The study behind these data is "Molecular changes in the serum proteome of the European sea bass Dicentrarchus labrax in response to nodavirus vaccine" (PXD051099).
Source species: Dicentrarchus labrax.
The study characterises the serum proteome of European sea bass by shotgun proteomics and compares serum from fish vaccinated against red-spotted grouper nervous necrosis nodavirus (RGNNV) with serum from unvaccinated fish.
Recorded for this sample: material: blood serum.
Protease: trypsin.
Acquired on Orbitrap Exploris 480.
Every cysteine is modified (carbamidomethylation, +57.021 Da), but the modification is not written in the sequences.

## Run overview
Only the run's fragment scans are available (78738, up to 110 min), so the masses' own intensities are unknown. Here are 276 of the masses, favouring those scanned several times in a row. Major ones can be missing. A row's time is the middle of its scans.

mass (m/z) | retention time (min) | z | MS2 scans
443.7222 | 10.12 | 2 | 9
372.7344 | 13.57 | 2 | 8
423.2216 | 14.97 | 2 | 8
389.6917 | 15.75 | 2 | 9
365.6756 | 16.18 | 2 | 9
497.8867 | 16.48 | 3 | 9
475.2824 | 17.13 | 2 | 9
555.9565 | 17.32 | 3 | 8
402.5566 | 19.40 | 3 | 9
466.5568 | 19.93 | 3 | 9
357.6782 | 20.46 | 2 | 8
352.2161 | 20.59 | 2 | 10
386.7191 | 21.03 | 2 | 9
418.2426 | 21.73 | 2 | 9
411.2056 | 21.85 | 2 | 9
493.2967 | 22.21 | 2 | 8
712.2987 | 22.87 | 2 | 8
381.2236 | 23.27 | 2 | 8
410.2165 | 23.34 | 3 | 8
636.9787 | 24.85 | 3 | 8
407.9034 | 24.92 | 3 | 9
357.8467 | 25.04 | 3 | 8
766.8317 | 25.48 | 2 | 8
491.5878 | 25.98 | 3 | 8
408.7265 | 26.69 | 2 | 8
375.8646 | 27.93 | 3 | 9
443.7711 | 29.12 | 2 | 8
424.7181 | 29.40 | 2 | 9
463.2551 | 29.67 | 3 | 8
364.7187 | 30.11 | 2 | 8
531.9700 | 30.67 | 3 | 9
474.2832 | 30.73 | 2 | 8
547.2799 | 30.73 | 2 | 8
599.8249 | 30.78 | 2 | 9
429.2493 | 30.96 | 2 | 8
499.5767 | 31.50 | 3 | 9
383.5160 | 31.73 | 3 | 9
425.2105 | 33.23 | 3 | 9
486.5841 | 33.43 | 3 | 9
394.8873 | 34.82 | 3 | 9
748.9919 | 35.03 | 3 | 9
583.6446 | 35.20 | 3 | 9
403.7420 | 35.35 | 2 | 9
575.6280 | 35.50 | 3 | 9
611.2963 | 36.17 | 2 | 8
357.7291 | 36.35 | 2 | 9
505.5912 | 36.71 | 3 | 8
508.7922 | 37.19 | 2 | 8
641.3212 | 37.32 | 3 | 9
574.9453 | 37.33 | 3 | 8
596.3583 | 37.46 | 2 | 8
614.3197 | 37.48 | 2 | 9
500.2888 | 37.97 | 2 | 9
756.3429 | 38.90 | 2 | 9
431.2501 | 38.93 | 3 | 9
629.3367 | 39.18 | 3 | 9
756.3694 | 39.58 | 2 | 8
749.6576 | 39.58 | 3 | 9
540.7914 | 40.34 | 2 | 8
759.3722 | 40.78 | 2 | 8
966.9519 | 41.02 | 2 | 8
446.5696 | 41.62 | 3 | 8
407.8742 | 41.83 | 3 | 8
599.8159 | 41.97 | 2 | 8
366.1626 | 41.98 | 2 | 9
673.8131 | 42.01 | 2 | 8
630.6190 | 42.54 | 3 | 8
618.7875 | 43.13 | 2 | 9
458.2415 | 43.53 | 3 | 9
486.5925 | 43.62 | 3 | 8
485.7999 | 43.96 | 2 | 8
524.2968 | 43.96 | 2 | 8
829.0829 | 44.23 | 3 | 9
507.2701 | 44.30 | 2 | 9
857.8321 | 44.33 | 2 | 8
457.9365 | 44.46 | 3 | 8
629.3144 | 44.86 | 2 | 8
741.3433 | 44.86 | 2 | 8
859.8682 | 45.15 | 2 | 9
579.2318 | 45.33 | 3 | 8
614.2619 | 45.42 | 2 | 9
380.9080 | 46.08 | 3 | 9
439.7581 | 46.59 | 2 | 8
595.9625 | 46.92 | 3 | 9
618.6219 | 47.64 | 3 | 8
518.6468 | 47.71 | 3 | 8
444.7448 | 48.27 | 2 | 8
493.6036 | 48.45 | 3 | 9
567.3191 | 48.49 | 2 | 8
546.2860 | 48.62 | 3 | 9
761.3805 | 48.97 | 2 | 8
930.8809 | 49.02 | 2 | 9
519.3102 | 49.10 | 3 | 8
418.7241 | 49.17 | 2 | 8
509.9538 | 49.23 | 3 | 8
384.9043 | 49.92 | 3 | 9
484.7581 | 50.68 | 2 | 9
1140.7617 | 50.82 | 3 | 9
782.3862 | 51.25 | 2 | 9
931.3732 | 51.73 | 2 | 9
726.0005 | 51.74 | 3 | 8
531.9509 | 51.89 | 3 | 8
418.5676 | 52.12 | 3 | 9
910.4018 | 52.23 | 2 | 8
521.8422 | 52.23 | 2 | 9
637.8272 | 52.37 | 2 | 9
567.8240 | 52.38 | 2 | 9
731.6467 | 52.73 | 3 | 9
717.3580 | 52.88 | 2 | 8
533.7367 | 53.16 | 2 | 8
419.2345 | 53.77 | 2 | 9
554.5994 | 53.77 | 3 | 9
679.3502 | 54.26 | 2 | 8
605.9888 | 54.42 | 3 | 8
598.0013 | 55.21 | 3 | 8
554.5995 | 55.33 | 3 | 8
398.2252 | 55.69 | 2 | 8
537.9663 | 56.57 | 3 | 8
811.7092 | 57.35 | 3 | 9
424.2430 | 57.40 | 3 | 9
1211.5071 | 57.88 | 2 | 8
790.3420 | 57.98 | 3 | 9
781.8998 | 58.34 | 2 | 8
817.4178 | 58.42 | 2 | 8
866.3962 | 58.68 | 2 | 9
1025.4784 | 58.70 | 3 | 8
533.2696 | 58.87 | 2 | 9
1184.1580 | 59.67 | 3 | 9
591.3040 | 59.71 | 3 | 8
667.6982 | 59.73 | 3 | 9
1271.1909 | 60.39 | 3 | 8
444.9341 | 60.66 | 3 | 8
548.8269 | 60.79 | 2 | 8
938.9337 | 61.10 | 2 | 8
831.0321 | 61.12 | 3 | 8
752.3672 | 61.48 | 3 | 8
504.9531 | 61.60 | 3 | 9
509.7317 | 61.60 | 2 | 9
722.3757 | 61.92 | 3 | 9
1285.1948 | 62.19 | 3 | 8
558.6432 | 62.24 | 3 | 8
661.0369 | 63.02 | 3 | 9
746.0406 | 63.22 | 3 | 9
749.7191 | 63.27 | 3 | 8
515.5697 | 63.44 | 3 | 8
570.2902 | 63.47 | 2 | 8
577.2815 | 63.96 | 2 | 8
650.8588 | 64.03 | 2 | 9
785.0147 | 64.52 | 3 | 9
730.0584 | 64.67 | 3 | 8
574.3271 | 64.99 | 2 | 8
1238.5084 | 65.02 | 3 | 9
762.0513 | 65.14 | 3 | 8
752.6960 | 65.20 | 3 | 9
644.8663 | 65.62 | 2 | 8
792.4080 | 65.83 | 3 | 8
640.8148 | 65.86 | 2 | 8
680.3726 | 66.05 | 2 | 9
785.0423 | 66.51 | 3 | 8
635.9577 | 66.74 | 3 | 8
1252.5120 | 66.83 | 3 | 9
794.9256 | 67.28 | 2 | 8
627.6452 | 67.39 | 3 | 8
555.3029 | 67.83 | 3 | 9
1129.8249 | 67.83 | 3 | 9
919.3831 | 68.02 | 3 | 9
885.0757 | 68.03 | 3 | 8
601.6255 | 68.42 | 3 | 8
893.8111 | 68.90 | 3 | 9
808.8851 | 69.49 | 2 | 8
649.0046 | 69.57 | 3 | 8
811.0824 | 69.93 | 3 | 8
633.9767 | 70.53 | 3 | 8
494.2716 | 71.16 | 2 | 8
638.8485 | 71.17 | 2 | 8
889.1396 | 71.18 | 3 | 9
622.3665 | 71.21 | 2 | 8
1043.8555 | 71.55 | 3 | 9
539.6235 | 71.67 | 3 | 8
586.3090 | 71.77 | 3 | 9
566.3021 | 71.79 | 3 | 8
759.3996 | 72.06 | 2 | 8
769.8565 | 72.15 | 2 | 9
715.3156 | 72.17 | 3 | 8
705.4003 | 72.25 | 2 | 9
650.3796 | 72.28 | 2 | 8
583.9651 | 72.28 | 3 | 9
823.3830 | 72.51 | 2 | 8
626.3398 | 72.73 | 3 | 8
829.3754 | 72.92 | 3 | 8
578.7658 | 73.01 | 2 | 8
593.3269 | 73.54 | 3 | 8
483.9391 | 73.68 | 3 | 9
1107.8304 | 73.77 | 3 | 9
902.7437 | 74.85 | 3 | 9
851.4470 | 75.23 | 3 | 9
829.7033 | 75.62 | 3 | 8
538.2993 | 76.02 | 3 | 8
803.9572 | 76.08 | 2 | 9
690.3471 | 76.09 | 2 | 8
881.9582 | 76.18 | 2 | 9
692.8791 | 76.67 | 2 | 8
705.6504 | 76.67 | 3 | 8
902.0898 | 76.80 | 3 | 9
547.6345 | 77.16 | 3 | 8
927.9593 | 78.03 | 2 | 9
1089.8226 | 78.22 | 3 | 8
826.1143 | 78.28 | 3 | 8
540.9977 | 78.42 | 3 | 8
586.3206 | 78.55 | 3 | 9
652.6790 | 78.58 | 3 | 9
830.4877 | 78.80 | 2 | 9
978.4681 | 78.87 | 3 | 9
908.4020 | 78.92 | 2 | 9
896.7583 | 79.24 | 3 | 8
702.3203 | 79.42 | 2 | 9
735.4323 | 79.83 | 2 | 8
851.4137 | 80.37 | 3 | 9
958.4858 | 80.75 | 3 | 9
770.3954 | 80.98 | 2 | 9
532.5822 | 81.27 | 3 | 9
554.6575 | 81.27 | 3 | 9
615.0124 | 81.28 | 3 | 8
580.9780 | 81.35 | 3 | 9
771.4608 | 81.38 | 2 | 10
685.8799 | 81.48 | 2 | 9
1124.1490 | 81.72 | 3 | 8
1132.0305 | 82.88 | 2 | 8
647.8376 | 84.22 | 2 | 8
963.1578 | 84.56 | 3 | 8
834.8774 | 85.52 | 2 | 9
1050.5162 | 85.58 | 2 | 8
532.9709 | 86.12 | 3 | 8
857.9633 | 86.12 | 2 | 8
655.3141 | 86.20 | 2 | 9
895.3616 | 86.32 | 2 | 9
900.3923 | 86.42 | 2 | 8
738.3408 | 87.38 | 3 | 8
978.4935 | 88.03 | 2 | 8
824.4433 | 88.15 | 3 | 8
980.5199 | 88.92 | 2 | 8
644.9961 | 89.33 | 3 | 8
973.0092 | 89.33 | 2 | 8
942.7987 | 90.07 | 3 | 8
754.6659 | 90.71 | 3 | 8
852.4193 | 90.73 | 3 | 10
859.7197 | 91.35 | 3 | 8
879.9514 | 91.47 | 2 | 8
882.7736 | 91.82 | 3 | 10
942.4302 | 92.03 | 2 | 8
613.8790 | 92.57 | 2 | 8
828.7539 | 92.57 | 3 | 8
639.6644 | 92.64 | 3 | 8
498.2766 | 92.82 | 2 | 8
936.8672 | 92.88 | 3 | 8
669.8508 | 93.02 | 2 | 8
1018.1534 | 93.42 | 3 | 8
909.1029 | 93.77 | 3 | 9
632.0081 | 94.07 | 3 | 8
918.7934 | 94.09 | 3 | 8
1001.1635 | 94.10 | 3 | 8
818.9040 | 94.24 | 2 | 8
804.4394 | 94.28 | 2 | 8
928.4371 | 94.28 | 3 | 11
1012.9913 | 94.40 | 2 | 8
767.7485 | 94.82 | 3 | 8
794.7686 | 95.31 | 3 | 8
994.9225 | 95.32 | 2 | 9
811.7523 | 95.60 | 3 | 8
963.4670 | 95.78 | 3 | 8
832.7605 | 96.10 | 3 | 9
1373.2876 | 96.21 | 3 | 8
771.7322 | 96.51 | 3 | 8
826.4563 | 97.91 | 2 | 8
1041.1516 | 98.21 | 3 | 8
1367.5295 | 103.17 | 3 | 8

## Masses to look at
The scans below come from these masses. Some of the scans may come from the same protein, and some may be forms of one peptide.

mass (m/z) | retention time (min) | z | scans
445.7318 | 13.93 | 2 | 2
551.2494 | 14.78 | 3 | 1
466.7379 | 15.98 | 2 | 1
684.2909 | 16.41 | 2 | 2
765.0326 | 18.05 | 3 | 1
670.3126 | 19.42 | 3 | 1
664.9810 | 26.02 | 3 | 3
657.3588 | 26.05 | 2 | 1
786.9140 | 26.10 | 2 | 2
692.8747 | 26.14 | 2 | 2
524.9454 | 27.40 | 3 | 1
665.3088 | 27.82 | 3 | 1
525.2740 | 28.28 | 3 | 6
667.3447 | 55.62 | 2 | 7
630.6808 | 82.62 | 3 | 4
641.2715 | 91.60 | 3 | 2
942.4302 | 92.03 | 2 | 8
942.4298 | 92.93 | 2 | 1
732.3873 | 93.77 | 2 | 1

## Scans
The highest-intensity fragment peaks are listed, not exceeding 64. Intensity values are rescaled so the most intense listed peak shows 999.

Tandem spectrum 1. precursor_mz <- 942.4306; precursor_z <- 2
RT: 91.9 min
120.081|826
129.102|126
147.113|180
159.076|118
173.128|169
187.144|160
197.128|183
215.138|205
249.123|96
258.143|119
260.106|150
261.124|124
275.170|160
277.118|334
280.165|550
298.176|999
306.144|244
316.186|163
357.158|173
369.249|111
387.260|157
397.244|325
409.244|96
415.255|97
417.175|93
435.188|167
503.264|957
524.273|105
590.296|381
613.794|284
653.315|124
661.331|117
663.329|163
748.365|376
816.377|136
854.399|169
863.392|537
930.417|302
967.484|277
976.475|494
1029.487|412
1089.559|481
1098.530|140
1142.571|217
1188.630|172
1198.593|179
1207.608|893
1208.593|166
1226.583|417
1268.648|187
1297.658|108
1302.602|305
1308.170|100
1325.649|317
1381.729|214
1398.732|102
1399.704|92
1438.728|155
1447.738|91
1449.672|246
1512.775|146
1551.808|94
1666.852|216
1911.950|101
Assignments: y(1) at 147.113, y(3) at 409.244, y(4) at 524.273, y(5) at 653.315, y(6) at 816.377, y(7) at 930.417, y(8) at 1029.487, y(9) at 1142.571, y(10) at 1302.602, y(11) at 1449.672, y(13)(2+) at 863.392, b(2) at 159.076, b(3) at 306.144, b(4) at 435.188, y(1)-18 at 129.102, b(4)-18 at 417.175, Imm-F at 120.081
Plausible peptides:
- SAFEFCIVNYEDYVK (prob. 99%)

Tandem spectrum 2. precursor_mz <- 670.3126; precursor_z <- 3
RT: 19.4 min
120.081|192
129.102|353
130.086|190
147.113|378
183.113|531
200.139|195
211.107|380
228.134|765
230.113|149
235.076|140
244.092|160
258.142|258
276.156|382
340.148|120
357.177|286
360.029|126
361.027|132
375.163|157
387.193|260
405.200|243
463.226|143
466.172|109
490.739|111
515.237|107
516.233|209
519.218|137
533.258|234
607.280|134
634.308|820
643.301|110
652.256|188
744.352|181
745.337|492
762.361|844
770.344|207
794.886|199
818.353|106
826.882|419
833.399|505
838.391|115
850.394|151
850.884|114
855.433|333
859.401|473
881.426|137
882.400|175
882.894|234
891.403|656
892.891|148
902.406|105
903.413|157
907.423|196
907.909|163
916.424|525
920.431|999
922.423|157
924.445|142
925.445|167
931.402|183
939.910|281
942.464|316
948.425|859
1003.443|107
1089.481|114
Assignments: y(1) at 147.113, y(2) at 276.156, y(3) at 405.200, y(4) at 533.258, y(5) at 634.308, y(6) at 762.361, y(7) at 833.399, y(8) at 920.431, y(13)(2+) at 770.344, y(14)(2+) at 826.882, y(15)(2+) at 891.403, y(16)(2+) at 948.425, b(2) at 228.134, b(3) at 357.177, b(7) at 855.433, b(8) at 942.464, y(1)-18 at 129.102, y(1)-17 at 130.086, y(2)-18 at 258.142, y(3)-18 at 387.193, y(4)-17 at 516.233, y(6)-18 at 744.352, y(6)-17 at 745.337, y(8)-17 at 903.413, y(14)-64(2+) at 794.886, y(15)-64(2+) at 859.401, y(15)-18(2+) at 882.400, y(15)-17(2+) at 882.894, y(16)-64(2+) at 916.424, y(16)-17(2+) at 939.910, b(2)-17 at 211.107, b(3)-17 at 340.148, b(8)-18 at 924.445, b(8)-17 at 925.445, b(8)-17(2+) at 463.226, a(2) at 200.139, int QT at 230.113, int SM[+15.9949] at 235.076, int NE at 244.092
Plausible peptides:
- LNELRDNSM[+15.9949]SAQTQEEK (prob. 99%)

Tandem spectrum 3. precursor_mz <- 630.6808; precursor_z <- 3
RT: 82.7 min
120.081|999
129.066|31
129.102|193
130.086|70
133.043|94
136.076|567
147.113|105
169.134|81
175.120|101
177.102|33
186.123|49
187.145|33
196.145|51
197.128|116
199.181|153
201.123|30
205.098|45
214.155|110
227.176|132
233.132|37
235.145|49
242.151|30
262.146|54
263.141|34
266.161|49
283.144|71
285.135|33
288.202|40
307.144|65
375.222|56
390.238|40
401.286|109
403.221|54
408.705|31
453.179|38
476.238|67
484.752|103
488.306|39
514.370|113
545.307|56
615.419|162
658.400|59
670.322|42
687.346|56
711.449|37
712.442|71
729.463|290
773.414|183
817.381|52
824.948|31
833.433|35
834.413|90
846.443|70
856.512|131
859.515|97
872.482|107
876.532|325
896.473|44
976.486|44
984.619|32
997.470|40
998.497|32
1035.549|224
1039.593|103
Assignments: y(1) at 175.120, y(2) at 288.202, y(3) at 401.286, y(4) at 514.370, y(5) at 615.419, y(6) at 729.463, y(7) at 876.532, y(8) at 1039.593, y(13)(2+) at 824.948, b(2) at 242.151, y(6)-18 at 711.449, y(6)-17 at 712.442, y(7)-17 at 859.515, y(14)-18(2+) at 872.482, b(6)-17 at 687.346, b(7)-18 at 833.433, b(7)-17 at 834.413, b(8)-17 at 997.470, a(2) at 214.155, int GK at 186.123, int LL-28 at 199.181, int LL at 227.176, Imm-F at 120.081, Imm-Y at 136.076
Plausible peptides:
- QIGKYNFYFNTLLLR (prob. 99%)

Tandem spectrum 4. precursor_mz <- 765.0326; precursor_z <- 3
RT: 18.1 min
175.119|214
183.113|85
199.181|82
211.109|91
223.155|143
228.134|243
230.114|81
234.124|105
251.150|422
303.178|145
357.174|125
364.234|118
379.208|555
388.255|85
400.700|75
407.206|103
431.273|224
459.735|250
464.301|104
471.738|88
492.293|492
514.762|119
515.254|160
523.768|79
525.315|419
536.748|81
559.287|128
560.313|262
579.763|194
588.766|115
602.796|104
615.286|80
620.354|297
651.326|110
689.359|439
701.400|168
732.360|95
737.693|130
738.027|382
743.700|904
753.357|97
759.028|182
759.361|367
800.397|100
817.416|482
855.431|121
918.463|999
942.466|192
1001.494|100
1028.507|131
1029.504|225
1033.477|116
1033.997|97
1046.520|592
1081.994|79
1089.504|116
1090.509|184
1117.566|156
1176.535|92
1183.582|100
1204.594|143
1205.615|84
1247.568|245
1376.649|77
Relative to scan 2, this peptide measures about 284.16 Da heavier. Shared peaks include that scan's b(2), b(3), b(7) and b(8). Shifted by that mass: that scan's y(1) to 431.273 (y(3) here), y(2) to 560.313 (y(4) here), y(3) to 689.359 (y(5) here), y(4) to 817.416 (y(6) here), y(5) to 918.463 (y(7) here).
Assignments: y(1) at 175.119, y(2) at 303.178, y(3) at 431.273, y(4) at 560.313, y(5) at 689.359, y(6) at 817.416, y(7) at 918.463, y(7)(2+) at 459.735, y(8) at 1046.520, y(8)(2+) at 523.768, y(9) at 1117.566, y(9)(2+) at 559.287, y(10) at 1204.594, y(10)(2+) at 602.796, y(17)(2+) at 1033.477, y(18)(2+) at 1090.509, b(2) at 228.134, b(3) at 357.174, b(7) at 855.431, b(8) at 942.466, b(8)(2+) at 471.738, b(9) at 1089.504, b(10) at 1176.535, b(10)(2+) at 588.766, b(11) at 1247.568, y(6)-17 at 800.397, y(6)-17(2+) at 400.700, y(8)-18 at 1028.507, y(8)-17 at 1029.504, y(8)-18(2+) at 514.762, y(8)-17(2+) at 515.254, y(18)-17(2+) at 1081.994, b(2)-17 at 211.109, b(9)-17(2+) at 536.748, b(10)-18(2+) at 579.763, b(11)-18(2+) at 615.286, prec-64(3+) at 743.700, prec-18(3+) at 759.028, prec-17(3+) at 759.361, int QT at 230.114
Plausible peptides:
- LNELRDNSM[+15.9949]SAQTQEEKQR (prob. 99%)

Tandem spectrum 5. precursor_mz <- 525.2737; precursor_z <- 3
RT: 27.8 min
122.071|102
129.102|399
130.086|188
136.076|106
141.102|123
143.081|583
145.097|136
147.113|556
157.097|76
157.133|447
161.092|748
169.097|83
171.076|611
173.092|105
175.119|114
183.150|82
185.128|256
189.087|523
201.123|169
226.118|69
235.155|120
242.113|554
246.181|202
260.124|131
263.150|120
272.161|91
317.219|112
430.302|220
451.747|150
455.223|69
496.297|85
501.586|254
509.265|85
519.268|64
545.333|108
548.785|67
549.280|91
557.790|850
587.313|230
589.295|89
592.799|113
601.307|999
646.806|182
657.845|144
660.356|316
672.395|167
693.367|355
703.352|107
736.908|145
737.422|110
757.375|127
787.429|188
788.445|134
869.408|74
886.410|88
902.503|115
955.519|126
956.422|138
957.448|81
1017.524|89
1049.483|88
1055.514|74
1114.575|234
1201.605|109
Assignments: y(1) at 147.113, y(2) at 246.181, y(3) at 317.219, y(4) at 430.302, y(5) at 545.333, y(6) at 660.356, y(7) at 788.445, y(8)(2+) at 451.747, y(9) at 1017.524, y(9)(2+) at 509.265, y(10) at 1114.575, y(10)(2+) at 557.790, y(11) at 1201.605, y(11)(2+) at 601.307, y(12)(2+) at 657.845, y(13)(2+) at 693.367, b(2) at 189.087, b(3) at 260.124, y(1)-18 at 129.102, y(1)-17 at 130.086, y(10)-18(2+) at 548.785, y(10)-17(2+) at 549.280, y(11)-17(2+) at 592.799, b(2)-18 at 171.076, b(3)-18 at 242.113, a(2) at 161.092, prec-18(3+) at 519.268, int TA-28 at 145.097, int AI-28 at 157.133, int TA at 173.092, int AI at 185.128, int IS at 201.123, int AIS at 272.161, int PDNK at 455.223
Plausible peptides:
- STAISPDNKN[+0.9840]DIAVK (prob. 98%)

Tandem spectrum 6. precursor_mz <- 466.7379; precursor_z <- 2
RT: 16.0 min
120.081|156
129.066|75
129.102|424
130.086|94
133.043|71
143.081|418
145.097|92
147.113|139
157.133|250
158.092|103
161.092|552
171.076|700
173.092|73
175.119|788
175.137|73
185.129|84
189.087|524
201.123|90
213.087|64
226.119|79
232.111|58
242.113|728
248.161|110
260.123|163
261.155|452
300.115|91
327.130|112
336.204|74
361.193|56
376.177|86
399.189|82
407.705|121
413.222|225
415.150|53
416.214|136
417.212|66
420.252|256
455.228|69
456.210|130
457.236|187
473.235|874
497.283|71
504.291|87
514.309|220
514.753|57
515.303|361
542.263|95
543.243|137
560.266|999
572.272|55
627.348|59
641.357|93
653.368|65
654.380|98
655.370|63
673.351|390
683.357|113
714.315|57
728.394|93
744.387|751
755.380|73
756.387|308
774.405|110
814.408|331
Against scan 5, this peptide measures about 641.34 Da lighter. The peaks in common include that scan's b(2), b(3) and y(1). Moved by the same mass: that scan's y(10) to 473.235 (y(4) here), y(11) to 560.266 (y(5) here).
Assignments: y(1) at 147.113, y(2) at 261.155, y(4) at 473.235, y(5) at 560.266, y(6) at 673.351, y(7) at 744.387, b(2) at 189.087, b(3) at 260.123, y(1)-18 at 129.102, y(1)-17 at 130.086, y(4)-18 at 455.228, y(4)-17 at 456.210, y(5)-17 at 543.243, b(2)-18 at 171.076, b(3)-18 at 242.113, a(2) at 161.092, int TA-28 at 145.097, int AI-28 at 157.133, int TA at 173.092, int AI at 185.129, int IS at 201.123, int PD at 213.087, int PDN at 327.130
Plausible peptides:
- STAISPDNK (prob. 99%)

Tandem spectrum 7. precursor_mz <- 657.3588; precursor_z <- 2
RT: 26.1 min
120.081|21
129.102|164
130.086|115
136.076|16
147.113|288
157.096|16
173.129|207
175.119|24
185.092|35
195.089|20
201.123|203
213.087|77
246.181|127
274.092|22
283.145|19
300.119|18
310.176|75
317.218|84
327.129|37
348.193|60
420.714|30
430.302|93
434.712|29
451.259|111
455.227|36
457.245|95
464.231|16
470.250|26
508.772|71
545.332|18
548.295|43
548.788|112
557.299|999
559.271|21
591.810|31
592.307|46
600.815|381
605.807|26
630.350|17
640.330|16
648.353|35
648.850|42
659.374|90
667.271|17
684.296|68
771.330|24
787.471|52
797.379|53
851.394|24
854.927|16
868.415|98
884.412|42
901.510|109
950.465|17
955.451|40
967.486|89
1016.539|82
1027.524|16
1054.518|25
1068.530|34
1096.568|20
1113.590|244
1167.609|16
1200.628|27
Against scan 5, the neutral mass is about 260.10 Da lighter. Shared peaks include that scan's y(1), y(2), y(3), y(4) and y(5).
Assignments: y(1) at 147.113, y(2) at 246.181, y(3) at 317.218, y(4) at 430.302, y(5) at 545.332, y(6) at 659.374, y(7) at 787.471, y(8) at 901.510, y(8)(2+) at 451.259, y(9) at 1016.539, y(9)(2+) at 508.772, y(10) at 1113.590, y(10)(2+) at 557.299, y(11) at 1200.628, y(11)(2+) at 600.815, b(2) at 201.123, b(8) at 884.412, b(10) at 1068.530, b(11) at 1167.609, y(1)-18 at 129.102, y(1)-17 at 130.086, y(10)-17 at 1096.568, y(10)-18(2+) at 548.295, y(10)-17(2+) at 548.788, y(11)-18(2+) at 591.810, y(11)-17(2+) at 592.307, a(2) at 173.129, prec-18(2+) at 648.353, int SP-28 at 157.096, int SP at 185.092, int PD at 213.087, int SPD at 300.119, int PDN at 327.129, int PDNK at 455.227, int PDNKND at 684.296, prec-18(2+) M+1 at 648.850
Plausible peptides:
- ISPDNKNDIAVK (prob. 99%)

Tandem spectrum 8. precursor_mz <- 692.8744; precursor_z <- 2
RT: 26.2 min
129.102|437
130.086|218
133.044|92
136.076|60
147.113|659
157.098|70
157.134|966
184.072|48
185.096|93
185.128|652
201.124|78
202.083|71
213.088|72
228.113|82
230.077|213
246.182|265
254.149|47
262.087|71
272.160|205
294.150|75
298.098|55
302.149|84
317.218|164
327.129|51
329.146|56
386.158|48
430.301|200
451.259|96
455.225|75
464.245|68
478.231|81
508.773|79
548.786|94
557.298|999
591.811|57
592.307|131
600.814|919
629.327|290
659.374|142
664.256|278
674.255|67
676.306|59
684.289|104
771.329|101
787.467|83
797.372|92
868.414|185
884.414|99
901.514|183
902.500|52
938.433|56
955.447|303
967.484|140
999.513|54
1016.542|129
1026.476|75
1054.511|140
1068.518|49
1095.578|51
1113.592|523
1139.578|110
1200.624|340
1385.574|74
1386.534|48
Against scan 7, this peptide measures about 71.03 Da heavier. The peaks in common include scan 7's y(8), y(8)(2+), y(9), y(9)(2+), y(10), y(10)(2+), y(11) and y(11)(2+). Moved by the same mass: scan 7's b(2) to 272.160 (b(3) here), b(8) to 955.447 (b(9) here), b(10) to 1139.578 (b(11) here).
Assignments: y(1) at 147.113, y(2) at 246.182, y(3) at 317.218, y(4) at 430.301, y(6) at 659.374, y(7) at 787.467, y(8) at 901.514, y(8)(2+) at 451.259, y(9) at 1016.542, y(9)(2+) at 508.773, y(10) at 1113.592, y(10)(2+) at 557.298, y(11) at 1200.624, y(11)(2+) at 600.814, b(2) at 185.128, b(3) at 272.160, b(9) at 955.447, b(9)(2+) at 478.231, b(10) at 1068.518, b(11) at 1139.578, y(1)-18 at 129.102, y(1)-17 at 130.086, y(9)-17 at 999.513, y(10)-18 at 1095.578, y(10)-17(2+) at 548.786, y(11)-18(2+) at 591.811, y(11)-17(2+) at 592.307, b(3)-18 at 254.149, b(9)-17 at 938.433, a(2) at 157.134, int IS at 201.124, int DN-28 at 202.083, int PD at 213.088, int DN at 230.077, int PDN at 327.129, int PDNK at 455.225
Plausible peptides:
- AISPDNKNDIAVK (prob. 99%)

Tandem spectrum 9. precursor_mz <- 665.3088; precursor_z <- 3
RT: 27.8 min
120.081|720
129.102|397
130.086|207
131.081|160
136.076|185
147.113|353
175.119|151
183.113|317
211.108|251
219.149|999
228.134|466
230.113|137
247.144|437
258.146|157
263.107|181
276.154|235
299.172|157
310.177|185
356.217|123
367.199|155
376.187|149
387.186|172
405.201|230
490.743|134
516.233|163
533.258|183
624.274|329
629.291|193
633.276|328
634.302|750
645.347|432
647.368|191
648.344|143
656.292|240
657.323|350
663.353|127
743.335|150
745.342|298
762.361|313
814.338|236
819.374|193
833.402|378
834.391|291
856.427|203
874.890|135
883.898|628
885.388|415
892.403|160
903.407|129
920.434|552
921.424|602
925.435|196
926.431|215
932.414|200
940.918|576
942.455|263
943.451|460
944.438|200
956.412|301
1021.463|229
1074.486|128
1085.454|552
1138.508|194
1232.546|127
Against scan 2, this peptide measures about 15.01 Da lighter. Recurring here: scan 2's y(1), y(2), y(3), y(4), y(5), y(6), y(7) and y(8). Moved by the same mass, divided by the ion's charge: scan 2's y(14)(2+) to 819.374, y(15)(2+) to 883.898, y(16)(2+) to 940.918.
Assignments: y(1) at 147.113, y(2) at 276.154, y(3) at 405.201, y(4) at 533.258, y(5) at 634.302, y(6) at 762.361, y(7) at 833.402, y(8) at 920.434, y(10) at 1138.508, y(14)(2+) at 819.374, y(15)(2+) at 883.898, y(16)(2+) at 940.918, b(2) at 228.134, b(7) at 856.427, b(8) at 943.451, b(9) at 1074.486, b(11) at 1232.546, y(1)-18 at 129.102, y(1)-17 at 130.086, y(2)-18 at 258.146, y(3)-18 at 387.186, y(4)-17 at 516.233, y(6)-17 at 745.342, y(8)-17 at 903.407, y(15)-18(2+) at 874.890, y(16)-17(2+) at 932.414, b(2)-17 at 211.108, b(8)-18 at 925.435, b(8)-17 at 926.431, int QT at 230.113
Plausible peptides:
- LNELRDN[+0.9840]SMSAQTQEEK (prob. 95%)

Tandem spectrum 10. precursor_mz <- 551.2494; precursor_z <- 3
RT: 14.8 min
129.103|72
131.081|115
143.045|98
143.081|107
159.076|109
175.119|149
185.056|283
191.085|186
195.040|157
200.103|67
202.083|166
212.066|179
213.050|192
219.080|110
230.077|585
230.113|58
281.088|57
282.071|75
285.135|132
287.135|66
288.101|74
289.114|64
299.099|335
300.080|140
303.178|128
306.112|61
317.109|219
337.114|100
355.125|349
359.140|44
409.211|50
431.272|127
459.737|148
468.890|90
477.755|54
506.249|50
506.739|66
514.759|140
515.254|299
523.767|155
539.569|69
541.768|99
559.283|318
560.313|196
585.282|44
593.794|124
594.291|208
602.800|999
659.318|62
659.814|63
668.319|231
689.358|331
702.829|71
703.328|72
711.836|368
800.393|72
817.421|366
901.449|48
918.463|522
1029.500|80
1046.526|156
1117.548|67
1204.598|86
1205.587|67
Relative to scan 4, the neutral mass is about 641.35 Da lighter. Recurring here: that scan's y(6), y(7), y(7)(2+), y(8), y(8)(2+), y(9)(2+), y(10) and y(10)(2+).
Assignments: y(1) at 175.119, y(2) at 303.178, y(3) at 431.272, y(4) at 560.313, y(5) at 689.358, y(6) at 817.421, y(6)(2+) at 409.211, y(7) at 918.463, y(7)(2+) at 459.737, y(8) at 1046.526, y(8)(2+) at 523.767, y(9)(2+) at 559.283, y(10) at 1204.598, y(10)(2+) at 602.800, y(11)(2+) at 668.319, y(12)(2+) at 711.836, b(2) at 230.077, b(3) at 317.109, y(6)-17 at 800.393, y(8)-17 at 1029.500, y(8)-18(2+) at 514.759, y(8)-17(2+) at 515.254, y(10)-18(2+) at 593.794, y(10)-17(2+) at 594.291, y(11)-18(2+) at 659.318, y(12)-18(2+) at 702.829, y(12)-17(2+) at 703.328, b(2)-18 at 212.066, b(2)-17 at 213.050, b(3)-18 at 299.099, b(3)-17 at 300.080, a(2) at 202.083, a(3) at 289.114, int SA-28 at 131.081, int SA at 159.076, int SM-28 at 191.085, int AQ at 200.103, int SM at 219.080, int QT at 230.113, int SAQ at 287.135, int SMS-18 at 288.101, int SMS at 306.112, y(11)-18(2+) M+1 at 659.814
Plausible peptides:
- DNSMSAQTQEEKQR (prob. 99%)

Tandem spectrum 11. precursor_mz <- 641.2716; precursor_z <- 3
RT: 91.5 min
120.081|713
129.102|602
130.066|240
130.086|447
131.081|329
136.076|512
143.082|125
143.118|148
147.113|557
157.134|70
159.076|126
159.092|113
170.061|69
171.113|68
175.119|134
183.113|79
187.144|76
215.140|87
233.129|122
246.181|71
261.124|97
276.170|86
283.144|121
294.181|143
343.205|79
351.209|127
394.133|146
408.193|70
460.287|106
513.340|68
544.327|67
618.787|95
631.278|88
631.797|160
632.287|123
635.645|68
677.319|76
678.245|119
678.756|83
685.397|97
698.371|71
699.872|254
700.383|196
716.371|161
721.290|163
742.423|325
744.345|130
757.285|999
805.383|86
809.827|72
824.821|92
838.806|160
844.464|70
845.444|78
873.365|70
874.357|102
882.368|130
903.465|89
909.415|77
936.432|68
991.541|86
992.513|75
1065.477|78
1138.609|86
Assignments: y(1) at 147.113, y(2) at 246.181, y(13)(2+) at 882.368, b(2) at 159.076, y(1)-18 at 129.102, y(1)-17 at 130.086, y(13)-18(2+) at 873.365, b(8)-18 at 936.432, a(2) at 131.081, Imm-F at 120.081, Imm-Y at 136.076
Plausible peptides:
- SAFEFCIVNYEDYVK, carrying a calcium ion in place of two protons (+37.947 Da) at an undetermined site (prob. 25%)

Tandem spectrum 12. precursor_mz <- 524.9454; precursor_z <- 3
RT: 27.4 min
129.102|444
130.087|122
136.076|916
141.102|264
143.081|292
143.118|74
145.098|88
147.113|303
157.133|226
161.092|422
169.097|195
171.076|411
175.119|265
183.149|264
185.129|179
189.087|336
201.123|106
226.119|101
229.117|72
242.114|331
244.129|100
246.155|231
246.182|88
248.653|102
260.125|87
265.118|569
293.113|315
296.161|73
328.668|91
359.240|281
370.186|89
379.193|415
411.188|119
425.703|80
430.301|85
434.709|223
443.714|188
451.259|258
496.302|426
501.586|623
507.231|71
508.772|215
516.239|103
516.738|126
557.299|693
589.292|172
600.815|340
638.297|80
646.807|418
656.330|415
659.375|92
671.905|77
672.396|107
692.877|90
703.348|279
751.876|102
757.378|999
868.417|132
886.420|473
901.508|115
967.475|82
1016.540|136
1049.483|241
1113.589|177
Compared with scan 5, the neutral mass is about 0.98 Da lighter. The peaks in common include that scan's b(2), b(3), y(1), y(2) and y(4). Moved by the same mass, divided by the ion's charge: scan 5's y(6) to 659.375, y(8)(2+) to 451.259, y(9) to 1016.540, y(9)(2+) to 508.772, y(10) to 1113.589.
Assignments: y(1) at 147.113, y(2) at 246.182, y(4) at 430.301, y(6) at 659.375, y(8) at 901.508, y(8)(2+) at 451.259, y(9) at 1016.540, y(9)(2+) at 508.772, y(10) at 1113.589, y(11)(2+) at 600.815, y(13)(2+) at 692.877, b(2) at 189.087, b(3) at 260.125, b(6) at 557.299, y(1)-18 at 129.102, y(1)-17 at 130.087, b(2)-18 at 171.076, b(3)-18 at 242.114, a(2) at 161.092
Plausible peptides:
- STAISPDNKNDIAVK (prob. 99%)
Another precursor seems to contribute: APIDKYETCHLAR (3+, m/z 525.26): b(2) at 169.097, y(1) at 175.119, y(2) at 246.155, y(3) at 359.240, y(4) at 496.302, y(5) at 656.330, y(6) at 757.378, y(7) at 886.420, y(8) at 1049.483

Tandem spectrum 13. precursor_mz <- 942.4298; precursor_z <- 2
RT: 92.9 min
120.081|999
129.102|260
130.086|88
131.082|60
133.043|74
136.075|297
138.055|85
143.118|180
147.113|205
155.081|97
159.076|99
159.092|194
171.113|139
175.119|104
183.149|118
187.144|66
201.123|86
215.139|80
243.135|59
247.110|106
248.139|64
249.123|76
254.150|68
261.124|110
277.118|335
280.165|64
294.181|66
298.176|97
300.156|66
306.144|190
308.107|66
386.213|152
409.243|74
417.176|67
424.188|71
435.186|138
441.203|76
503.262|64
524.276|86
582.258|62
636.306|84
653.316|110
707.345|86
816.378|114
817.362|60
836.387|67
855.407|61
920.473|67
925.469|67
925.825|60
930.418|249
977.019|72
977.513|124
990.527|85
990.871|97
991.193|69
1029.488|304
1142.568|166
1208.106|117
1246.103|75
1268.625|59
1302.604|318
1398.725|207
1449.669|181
The same precursor as scan 1. The peaks in common include scan 1's y(4), y(5), y(6), y(7), y(8), y(9), y(10) and y(11).
Assignments: y(1) at 147.113, y(3) at 409.243, y(4) at 524.276, y(5) at 653.316, y(6) at 816.378, y(7) at 930.418, y(8) at 1029.488, y(9) at 1142.568, y(10) at 1302.604, y(11) at 1449.669, b(2) at 159.076, b(3) at 306.144, b(4) at 435.186, b(5) at 582.258, y(1)-18 at 129.102, y(1)-17 at 130.086, b(4)-18 at 417.176, a(2) at 131.082, int FE-28 at 249.123, int FE at 277.118, int FC at 308.107, int FEF at 424.188, Imm-F at 120.081, Imm-C(cam) at 133.043, Imm-Y at 136.075
Plausible peptides:
- SAFEFCIVNYEDYVK (prob. 99%)

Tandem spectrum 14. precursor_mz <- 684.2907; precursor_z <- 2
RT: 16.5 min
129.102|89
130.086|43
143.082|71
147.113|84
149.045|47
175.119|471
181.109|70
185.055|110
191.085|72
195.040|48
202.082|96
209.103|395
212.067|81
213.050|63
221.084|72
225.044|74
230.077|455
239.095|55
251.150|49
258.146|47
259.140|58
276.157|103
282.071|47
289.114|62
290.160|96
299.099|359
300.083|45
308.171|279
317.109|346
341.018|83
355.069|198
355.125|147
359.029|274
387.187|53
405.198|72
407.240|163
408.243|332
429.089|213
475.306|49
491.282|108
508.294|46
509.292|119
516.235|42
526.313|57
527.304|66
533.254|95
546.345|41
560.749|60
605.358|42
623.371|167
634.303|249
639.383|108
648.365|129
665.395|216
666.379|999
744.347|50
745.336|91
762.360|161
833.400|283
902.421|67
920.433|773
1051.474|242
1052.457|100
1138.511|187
Compared with scan 10, this peptide measures about 284.16 Da lighter. The peaks in common include that scan's b(2) and b(3). Moved by the same mass: scan 10's y(3) to 147.113 (y(1) here), y(4) to 276.157 (y(2) here), y(5) to 405.198 (y(3) here), y(6) to 533.254 (y(4) here), y(7) to 634.303 (y(5) here).
Assignments: y(1) at 147.113, y(2) at 276.157, y(3) at 405.198, y(4) at 533.254, y(5) at 634.303, y(6) at 762.360, y(7) at 833.400, y(8) at 920.433, y(9) at 1051.474, y(10) at 1138.511, b(2) at 230.077, b(3) at 317.109, y(1)-18 at 129.102, y(1)-17 at 130.086, y(2)-18 at 258.146, y(3)-18 at 387.187, y(4)-17 at 516.235, y(6)-18 at 744.347, y(6)-17 at 745.336, y(8)-18 at 902.421, y(10)-18(2+) at 560.749, b(2)-18 at 212.067, b(2)-17 at 213.050, b(3)-18 at 299.099, b(3)-17 at 300.083, a(2) at 202.082, a(3) at 289.114
Plausible peptides:
- DNSMSAQTQEEK (prob. 99%)

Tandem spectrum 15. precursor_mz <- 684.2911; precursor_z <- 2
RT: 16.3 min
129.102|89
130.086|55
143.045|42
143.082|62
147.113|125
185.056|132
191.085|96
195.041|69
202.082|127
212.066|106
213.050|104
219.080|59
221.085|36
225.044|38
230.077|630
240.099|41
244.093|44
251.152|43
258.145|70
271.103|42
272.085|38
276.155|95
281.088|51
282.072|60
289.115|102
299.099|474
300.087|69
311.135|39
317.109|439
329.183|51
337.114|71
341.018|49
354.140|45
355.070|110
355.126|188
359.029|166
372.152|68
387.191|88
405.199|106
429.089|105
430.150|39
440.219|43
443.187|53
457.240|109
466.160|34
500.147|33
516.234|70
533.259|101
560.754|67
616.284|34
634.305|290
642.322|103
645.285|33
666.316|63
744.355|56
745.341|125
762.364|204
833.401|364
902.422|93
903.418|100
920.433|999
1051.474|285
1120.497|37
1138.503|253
The same precursor as scan 14 and at about the same time. The peaks in common include scan 14's y(3), y(4), y(5), y(6), y(7), y(8), y(9) and y(10).
Assignments: y(1) at 147.113, y(2) at 276.155, y(3) at 405.199, y(4) at 533.259, y(5) at 634.305, y(6) at 762.364, y(7) at 833.401, y(8) at 920.433, y(9) at 1051.474, y(10) at 1138.503, b(2) at 230.077, b(3) at 317.109, y(1)-18 at 129.102, y(1)-17 at 130.086, y(2)-18 at 258.145, y(3)-18 at 387.191, y(4)-17 at 516.234, y(6)-18 at 744.355, y(6)-17 at 745.341, y(8)-18 at 902.422, y(10)-18 at 1120.497, y(10)-18(2+) at 560.754, b(2)-18 at 212.066, b(2)-17 at 213.050, b(3)-18 at 299.099, b(3)-17 at 300.087, a(2) at 202.082, a(3) at 289.115, int SM-28 at 191.085, int SM at 219.080, y(8)-18 M+1 at 903.418
Plausible peptides:
- DNSMSAQTQEEK (prob. 99%)

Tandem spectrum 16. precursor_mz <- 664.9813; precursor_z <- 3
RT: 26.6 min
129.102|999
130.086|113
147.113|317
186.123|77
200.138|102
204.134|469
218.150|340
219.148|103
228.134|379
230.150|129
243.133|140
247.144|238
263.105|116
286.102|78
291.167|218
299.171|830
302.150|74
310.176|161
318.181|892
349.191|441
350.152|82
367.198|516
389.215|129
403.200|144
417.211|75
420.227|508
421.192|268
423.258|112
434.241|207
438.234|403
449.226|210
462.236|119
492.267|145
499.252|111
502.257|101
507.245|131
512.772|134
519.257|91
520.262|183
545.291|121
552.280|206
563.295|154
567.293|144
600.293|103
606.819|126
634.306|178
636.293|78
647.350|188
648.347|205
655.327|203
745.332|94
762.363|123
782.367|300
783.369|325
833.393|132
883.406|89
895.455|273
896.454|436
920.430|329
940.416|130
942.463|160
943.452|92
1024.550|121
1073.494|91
Against scan 9, the neutral mass is about 0.98 Da lighter. Shared peaks include that scan's b(2), y(1), y(5), y(6), y(7) and y(8). Moved by the same mass, divided by the ion's charge: scan 9's b(8) to 942.463, b(9) to 1073.494, y(15)(2+) to 883.406, y(16)(2+) to 940.416.
Assignments: y(1) at 147.113, y(5) at 634.306, y(6) at 762.363, y(7) at 833.393, y(8) at 920.430, y(15)(2+) at 883.406, y(16)(2+) at 940.416, b(2) at 228.134, b(8) at 942.463, b(9) at 1073.494, y(1)-18 at 129.102, y(1)-17 at 130.086, y(6)-17 at 745.332, a(2) at 200.138
Plausible peptides:
- LNELRDNSMSAQTQEEK (prob. 99%)

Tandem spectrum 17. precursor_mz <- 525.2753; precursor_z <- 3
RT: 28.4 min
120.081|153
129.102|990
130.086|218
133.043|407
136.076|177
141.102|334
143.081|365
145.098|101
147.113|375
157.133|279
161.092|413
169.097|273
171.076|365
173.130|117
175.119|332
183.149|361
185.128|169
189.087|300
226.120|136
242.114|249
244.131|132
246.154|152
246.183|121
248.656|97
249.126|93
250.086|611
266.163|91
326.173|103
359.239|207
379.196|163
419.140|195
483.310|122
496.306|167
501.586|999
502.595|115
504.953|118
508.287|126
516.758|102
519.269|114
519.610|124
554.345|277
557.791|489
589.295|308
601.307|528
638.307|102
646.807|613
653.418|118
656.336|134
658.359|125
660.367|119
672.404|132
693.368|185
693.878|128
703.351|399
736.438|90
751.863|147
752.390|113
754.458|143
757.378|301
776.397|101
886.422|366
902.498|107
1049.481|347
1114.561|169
Same precursor as scan 5. Shared peaks include scan 5's b(2), y(1), y(2), y(6), y(10), y(10)(2+), y(11)(2+) and y(13)(2+).
Assignments: y(1) at 147.113, y(2) at 246.183, y(6) at 660.367, y(8) at 902.498, y(10) at 1114.561, y(10)(2+) at 557.791, y(11)(2+) at 601.307, y(13)(2+) at 693.368, b(2) at 189.087, y(1)-18 at 129.102, y(1)-17 at 130.086, b(2)-18 at 171.076, b(3)-18 at 242.114, a(2) at 161.092, prec-18(3+) at 519.269
Plausible peptides:
- STAISPDNKN[+0.9840]DIAVK (prob. 75%)
- STAISPDN[+0.9840]KNDIAVK (prob. 15%)

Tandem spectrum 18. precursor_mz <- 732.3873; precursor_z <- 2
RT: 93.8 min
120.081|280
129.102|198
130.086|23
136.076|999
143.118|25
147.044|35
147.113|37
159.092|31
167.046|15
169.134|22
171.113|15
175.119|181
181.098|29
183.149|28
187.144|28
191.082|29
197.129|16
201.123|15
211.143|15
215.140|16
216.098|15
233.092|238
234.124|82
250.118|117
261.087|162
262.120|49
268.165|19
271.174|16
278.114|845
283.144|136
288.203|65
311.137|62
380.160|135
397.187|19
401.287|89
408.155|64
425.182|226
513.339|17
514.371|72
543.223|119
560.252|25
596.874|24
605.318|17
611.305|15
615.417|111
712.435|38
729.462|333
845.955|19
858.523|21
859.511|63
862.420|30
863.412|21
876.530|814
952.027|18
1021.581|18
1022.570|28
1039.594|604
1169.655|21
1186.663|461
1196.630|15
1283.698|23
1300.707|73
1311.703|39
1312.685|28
Compared with scan 3, this peptide measures about 426.26 Da lighter. Recurring here: scan 3's y(1), y(2), y(3), y(4), y(5), y(6), y(7) and y(8).
Assignments: y(1) at 175.119, y(2) at 288.203, y(3) at 401.287, y(4) at 514.371, y(5) at 615.417, y(6) at 729.462, y(7) at 876.530, y(8) at 1039.594, y(9) at 1186.663, y(10) at 1300.707, b(2) at 278.114, b(3) at 425.182, y(2)-17 at 271.174, y(6)-17 at 712.435, y(7)-18 at 858.523, y(7)-17 at 859.511, y(8)-18 at 1021.581, y(8)-17 at 1022.570, b(2)-17 at 261.087, b(3)-17 at 408.155, a(2) at 250.118, a(3) at 397.187, int TL-28 at 187.144, int TL-18 at 197.129, int TL at 215.140, int NT at 216.098, int NF-28 at 234.124, int NF at 262.120, int FY-28 at 283.144, int FY at 311.137, Imm-F at 120.081, Imm-Y at 136.076
Plausible peptides:
- YNFYFNTLLLR (prob. 99%)

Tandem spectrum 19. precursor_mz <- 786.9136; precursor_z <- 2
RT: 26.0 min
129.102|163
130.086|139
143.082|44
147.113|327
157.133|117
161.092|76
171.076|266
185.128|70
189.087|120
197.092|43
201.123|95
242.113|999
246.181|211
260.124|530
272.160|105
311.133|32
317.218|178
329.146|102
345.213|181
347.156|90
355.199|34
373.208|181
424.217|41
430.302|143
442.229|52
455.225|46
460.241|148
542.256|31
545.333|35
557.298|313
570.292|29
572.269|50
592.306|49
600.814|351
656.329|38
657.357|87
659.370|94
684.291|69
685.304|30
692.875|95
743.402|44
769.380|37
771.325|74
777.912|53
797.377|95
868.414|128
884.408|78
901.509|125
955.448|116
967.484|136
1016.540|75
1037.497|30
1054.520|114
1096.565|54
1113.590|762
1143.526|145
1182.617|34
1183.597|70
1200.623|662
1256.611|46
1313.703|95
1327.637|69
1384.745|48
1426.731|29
The same neutral mass as scan 12, in a different charge state. Shared peaks include scan 12's y(2), y(4), y(6), y(8), y(9), y(10), y(11)(2+) and y(13)(2+).
Assignments: y(1) at 147.113, y(2) at 246.181, y(3) at 317.218, y(4) at 430.302, y(5) at 545.333, y(6) at 659.370, y(8) at 901.509, y(9) at 1016.540, y(10) at 1113.590, y(11) at 1200.623, y(11)(2+) at 600.814, y(12) at 1313.703, y(12)(2+) at 657.357, y(13) at 1384.745, y(13)(2+) at 692.875, y(14)(2+) at 743.402, b(2) at 189.087, b(3) at 260.124, b(4) at 373.208, b(5) at 460.241, b(6) at 557.298, b(11) at 1143.526, b(11)(2+) at 572.269, b(12) at 1256.611, b(13) at 1327.637, y(1)-18 at 129.102, y(1)-17 at 130.086, y(10)-17 at 1096.565, y(11)-18 at 1182.617, y(11)-17 at 1183.597, y(11)-17(2+) at 592.306, b(2)-18 at 171.076, b(3)-18 at 242.113, b(4)-18 at 355.199, b(5)-18 at 442.229, a(2) at 161.092, a(4) at 345.213, prec-18(2+) at 777.912, int AI-28 at 157.133, int AI at 185.128, int IS at 201.123, int AIS at 272.160, int PDNK at 455.225, int PDNKND at 684.291
Plausible peptides:
- STAISPDNKNDIAVK (prob. 99%)

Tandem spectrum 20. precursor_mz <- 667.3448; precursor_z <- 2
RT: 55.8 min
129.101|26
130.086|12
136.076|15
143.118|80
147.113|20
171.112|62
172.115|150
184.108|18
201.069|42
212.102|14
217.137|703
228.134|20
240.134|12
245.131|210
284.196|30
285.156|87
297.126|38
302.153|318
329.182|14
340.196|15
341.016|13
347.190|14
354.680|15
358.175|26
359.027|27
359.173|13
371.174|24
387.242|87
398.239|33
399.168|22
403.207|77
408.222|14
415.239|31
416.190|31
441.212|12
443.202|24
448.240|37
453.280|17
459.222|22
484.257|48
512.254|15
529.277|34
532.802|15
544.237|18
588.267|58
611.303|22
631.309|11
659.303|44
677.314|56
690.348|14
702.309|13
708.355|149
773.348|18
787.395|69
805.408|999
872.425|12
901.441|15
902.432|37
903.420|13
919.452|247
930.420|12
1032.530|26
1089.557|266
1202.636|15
Assignments: y(1) at 147.113, y(3) at 347.190, y(4) at 448.240, y(5) at 611.303, y(6) at 708.355, y(6)(2+) at 354.680, y(7) at 805.408, y(7)(2+) at 403.207, y(8) at 919.452, y(9) at 1032.530, y(10) at 1089.557, y(11) at 1202.636, b(2) at 245.131, b(3) at 302.153, b(4) at 415.239, b(5) at 529.277, y(1)-18 at 129.101, y(1)-17 at 130.086, y(3)-18 at 329.182, y(6)-18 at 690.348, y(7)-18 at 787.395, y(8)-18 at 901.441, y(8)-17 at 902.432, b(5)-17 at 512.254, a(2) at 217.137, a(4) at 387.242, int IG-28 at 143.118, int IG at 171.112, int NP-28 at 184.108, int NP at 212.102, int LN at 228.134, int IGL at 284.196, int GLN at 285.156, int PPY at 358.175, int IGLN at 398.239, int PPYT at 459.222, int PPYTE at 588.267, int PPYTEA at 659.303, Imm-Y at 136.076
Plausible peptides:
- MIGLNPPYTEAK (prob. 99%)

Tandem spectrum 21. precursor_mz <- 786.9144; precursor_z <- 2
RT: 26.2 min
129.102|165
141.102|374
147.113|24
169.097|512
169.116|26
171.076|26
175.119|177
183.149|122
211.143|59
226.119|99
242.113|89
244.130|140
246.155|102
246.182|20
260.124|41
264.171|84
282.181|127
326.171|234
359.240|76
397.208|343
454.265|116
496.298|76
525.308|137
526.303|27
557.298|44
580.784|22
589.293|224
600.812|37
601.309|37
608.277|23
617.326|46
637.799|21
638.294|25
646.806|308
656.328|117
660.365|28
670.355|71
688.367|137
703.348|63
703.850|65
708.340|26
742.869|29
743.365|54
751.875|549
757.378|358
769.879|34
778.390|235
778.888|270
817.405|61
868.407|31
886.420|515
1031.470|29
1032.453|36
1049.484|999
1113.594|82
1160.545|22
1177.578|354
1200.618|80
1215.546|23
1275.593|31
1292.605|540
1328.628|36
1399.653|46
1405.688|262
The same neutral mass as scan 12, at another charge. Recurring here: that scan's b(3), b(6), y(1), y(2), y(10) and y(11)(2+).
Assignments: y(1) at 147.113, y(2) at 246.182, y(10) at 1113.594, y(11) at 1200.618, y(11)(2+) at 600.812, b(3) at 260.124, b(6) at 557.298, y(1)-18 at 129.102, b(2)-18 at 171.076, b(3)-18 at 242.113, prec-17(2+) at 778.390, y(11)(2+) M+1 at 601.309, prec-17(2+) M+1 at 778.888
Plausible peptides:
- STAISPDNKNDIAVK (prob. 90%)

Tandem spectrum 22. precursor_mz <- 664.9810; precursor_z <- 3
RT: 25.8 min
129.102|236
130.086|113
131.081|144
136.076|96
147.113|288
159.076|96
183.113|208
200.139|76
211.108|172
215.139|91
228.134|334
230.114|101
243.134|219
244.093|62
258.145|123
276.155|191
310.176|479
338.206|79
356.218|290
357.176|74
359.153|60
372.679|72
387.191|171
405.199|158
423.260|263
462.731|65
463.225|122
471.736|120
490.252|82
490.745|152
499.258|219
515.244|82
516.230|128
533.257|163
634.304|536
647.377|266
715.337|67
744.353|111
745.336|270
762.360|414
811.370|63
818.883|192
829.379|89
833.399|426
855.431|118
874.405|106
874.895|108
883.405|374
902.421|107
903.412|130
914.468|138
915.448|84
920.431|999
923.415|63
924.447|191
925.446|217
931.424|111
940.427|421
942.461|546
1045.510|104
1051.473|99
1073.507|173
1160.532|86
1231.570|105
The same precursor as scan 16. The peaks in common include scan 16's b(9), y(1), y(5), y(6), y(7), y(8), y(15)(2+) and y(16)(2+).
Assignments: y(1) at 147.113, y(2) at 276.155, y(3) at 405.199, y(4) at 533.257, y(5) at 634.304, y(6) at 762.360, y(7) at 833.399, y(8) at 920.431, y(9) at 1051.473, y(14)(2+) at 818.883, y(15)(2+) at 883.405, y(16)(2+) at 940.427, b(2) at 228.134, b(3) at 357.176, b(7) at 855.431, b(8) at 942.461, b(8)(2+) at 471.736, b(9) at 1073.507, b(10) at 1160.532, b(11) at 1231.570, y(1)-18 at 129.102, y(1)-17 at 130.086, y(2)-18 at 258.145, y(3)-18 at 387.191, y(4)-18 at 515.244, y(4)-17 at 516.230, y(6)-18 at 744.353, y(6)-17 at 745.336, y(6)-18(2+) at 372.679, y(8)-18 at 902.421, y(8)-17 at 903.412, y(15)-18(2+) at 874.405, y(15)-17(2+) at 874.895, y(16)-18(2+) at 931.424, b(2)-17 at 211.108, b(8)-18 at 924.447, b(8)-18(2+) at 462.731, b(8)-17(2+) at 463.225, a(2) at 200.139, a(8) at 914.468, a(9) at 1045.510, int SA-28 at 131.081, int SA at 159.076, int EL-28 at 215.139, int QT at 230.114, int EL at 243.134, int NE at 244.093, int TQE at 359.153, b(8)-18 M+1 at 925.446
Plausible peptides:
- LNELRDNSMSAQTQEEK (prob. 99%)

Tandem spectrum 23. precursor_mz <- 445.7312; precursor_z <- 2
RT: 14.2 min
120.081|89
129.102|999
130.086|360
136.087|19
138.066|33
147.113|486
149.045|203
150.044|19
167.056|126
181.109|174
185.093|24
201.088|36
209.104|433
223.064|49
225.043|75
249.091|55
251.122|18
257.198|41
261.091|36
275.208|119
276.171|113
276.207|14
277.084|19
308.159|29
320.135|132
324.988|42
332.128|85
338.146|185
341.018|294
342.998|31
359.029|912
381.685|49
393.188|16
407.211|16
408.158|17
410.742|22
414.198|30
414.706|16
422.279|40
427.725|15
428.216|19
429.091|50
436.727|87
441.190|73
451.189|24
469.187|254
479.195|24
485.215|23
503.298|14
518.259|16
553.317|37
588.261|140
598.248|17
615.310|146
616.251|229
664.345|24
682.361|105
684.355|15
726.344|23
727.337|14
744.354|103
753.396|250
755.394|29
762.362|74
Assignments: y(1) at 147.113, y(2) at 275.208, y(3) at 422.279, y(4) at 553.317, y(5) at 682.361, y(6) at 753.396, b(2) at 209.104, b(3) at 338.146, b(4) at 469.187, b(5) at 616.251, b(6) at 744.354, y(1)-18 at 129.102, y(1)-17 at 130.086, y(2)-18 at 257.198, y(5)-18 at 664.345, b(3)-18 at 320.135, b(5)-18 at 598.248, b(6)-18 at 726.344, a(2) at 181.109, a(4) at 441.190, a(5) at 588.261, prec-18(2+) at 436.727, int AE at 201.088, int EM at 261.091, int FK at 276.171, int AEM at 332.128, int MFK at 407.211, int EMF at 408.158, int AEMF at 479.195, Imm-F at 120.081
Plausible peptides:
- HAEMFKK (prob. 99%)

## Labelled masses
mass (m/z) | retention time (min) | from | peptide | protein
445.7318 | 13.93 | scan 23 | HAEMFKK | EGF-like domain-containing protein (A0A8C4H5Z3)
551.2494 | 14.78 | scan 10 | DNSMSAQTQEEKQR | EGF-like domain-containing protein (A0A8C4H5Z3)
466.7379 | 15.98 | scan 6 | STAISPDNK | EGF-like domain-containing protein (A0A8C4H5Z3)
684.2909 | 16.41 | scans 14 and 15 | DNSMSAQTQEEK | EGF-like domain-containing protein (A0A8C4H5Z3)
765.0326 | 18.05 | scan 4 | LNELRDNSM[+15.9949]SAQTQEEKQR | EGF-like domain-containing protein (A0A8C4H5Z3)
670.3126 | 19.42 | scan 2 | LNELRDNSM[+15.9949]SAQTQEEK | EGF-like domain-containing protein (A0A8C4H5Z3)
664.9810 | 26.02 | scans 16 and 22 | LNELRDNSMSAQTQEEK | EGF-like domain-containing protein (A0A8C4H5Z3)
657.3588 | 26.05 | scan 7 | ISPDNKNDIAVK | EGF-like domain-containing protein (A0A8C4H5Z3)
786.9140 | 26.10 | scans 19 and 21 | STAISPDNKNDIAVK | EGF-like domain-containing protein (A0A8C4H5Z3)
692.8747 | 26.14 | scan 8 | AISPDNKNDIAVK | EGF-like domain-containing protein (A0A8C4H5Z3)
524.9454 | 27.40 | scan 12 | STAISPDNKNDIAVK | EGF-like domain-containing protein (A0A8C4H5Z3)
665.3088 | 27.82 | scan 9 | LNELRDN[+0.9840]SMSAQTQEEK | EGF-like domain-containing protein (A0A8C4H5Z3)
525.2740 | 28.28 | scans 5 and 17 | STAISPDNKN[+0.9840]DIAVK | EGF-like domain-containing protein (A0A8C4H5Z3)
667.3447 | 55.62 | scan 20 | MIGLNPPYTEAK | EGF-like domain-containing protein (A0A8C4H5Z3)
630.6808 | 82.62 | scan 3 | QIGKYNFYFNTLLLR | EGF-like domain-containing protein (A0A8C4H5Z3)
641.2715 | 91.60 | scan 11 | SAFEFCIVNYEDYVK, carrying a calcium ion in place of two protons (+37.947 Da) at an undetermined site (only a guess) | EGF-like domain-containing protein (A0A8C4H5Z3), if the peptide is right
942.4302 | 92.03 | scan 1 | SAFEFCIVNYEDYVK | EGF-like domain-containing protein (A0A8C4H5Z3)
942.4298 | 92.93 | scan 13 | SAFEFCIVNYEDYVK | EGF-like domain-containing protein (A0A8C4H5Z3)
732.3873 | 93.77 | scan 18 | YNFYFNTLLLR | EGF-like domain-containing protein (A0A8C4H5Z3)

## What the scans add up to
- Scans 1, 2, 3, 4, 5, 6, 7, 8, 9, 10, 12, 13, 14, 15, 16, 17, 18, 19, 20, 21, 22 and 23: 13 peptides of EGF-like domain-containing protein (LOC127374539, A0A8C4H5Z3). These scans cover residues 162-180, 230-244, 255-273, 280-294 and 301-315 of its 540 residues. Scan 11 may belong here too.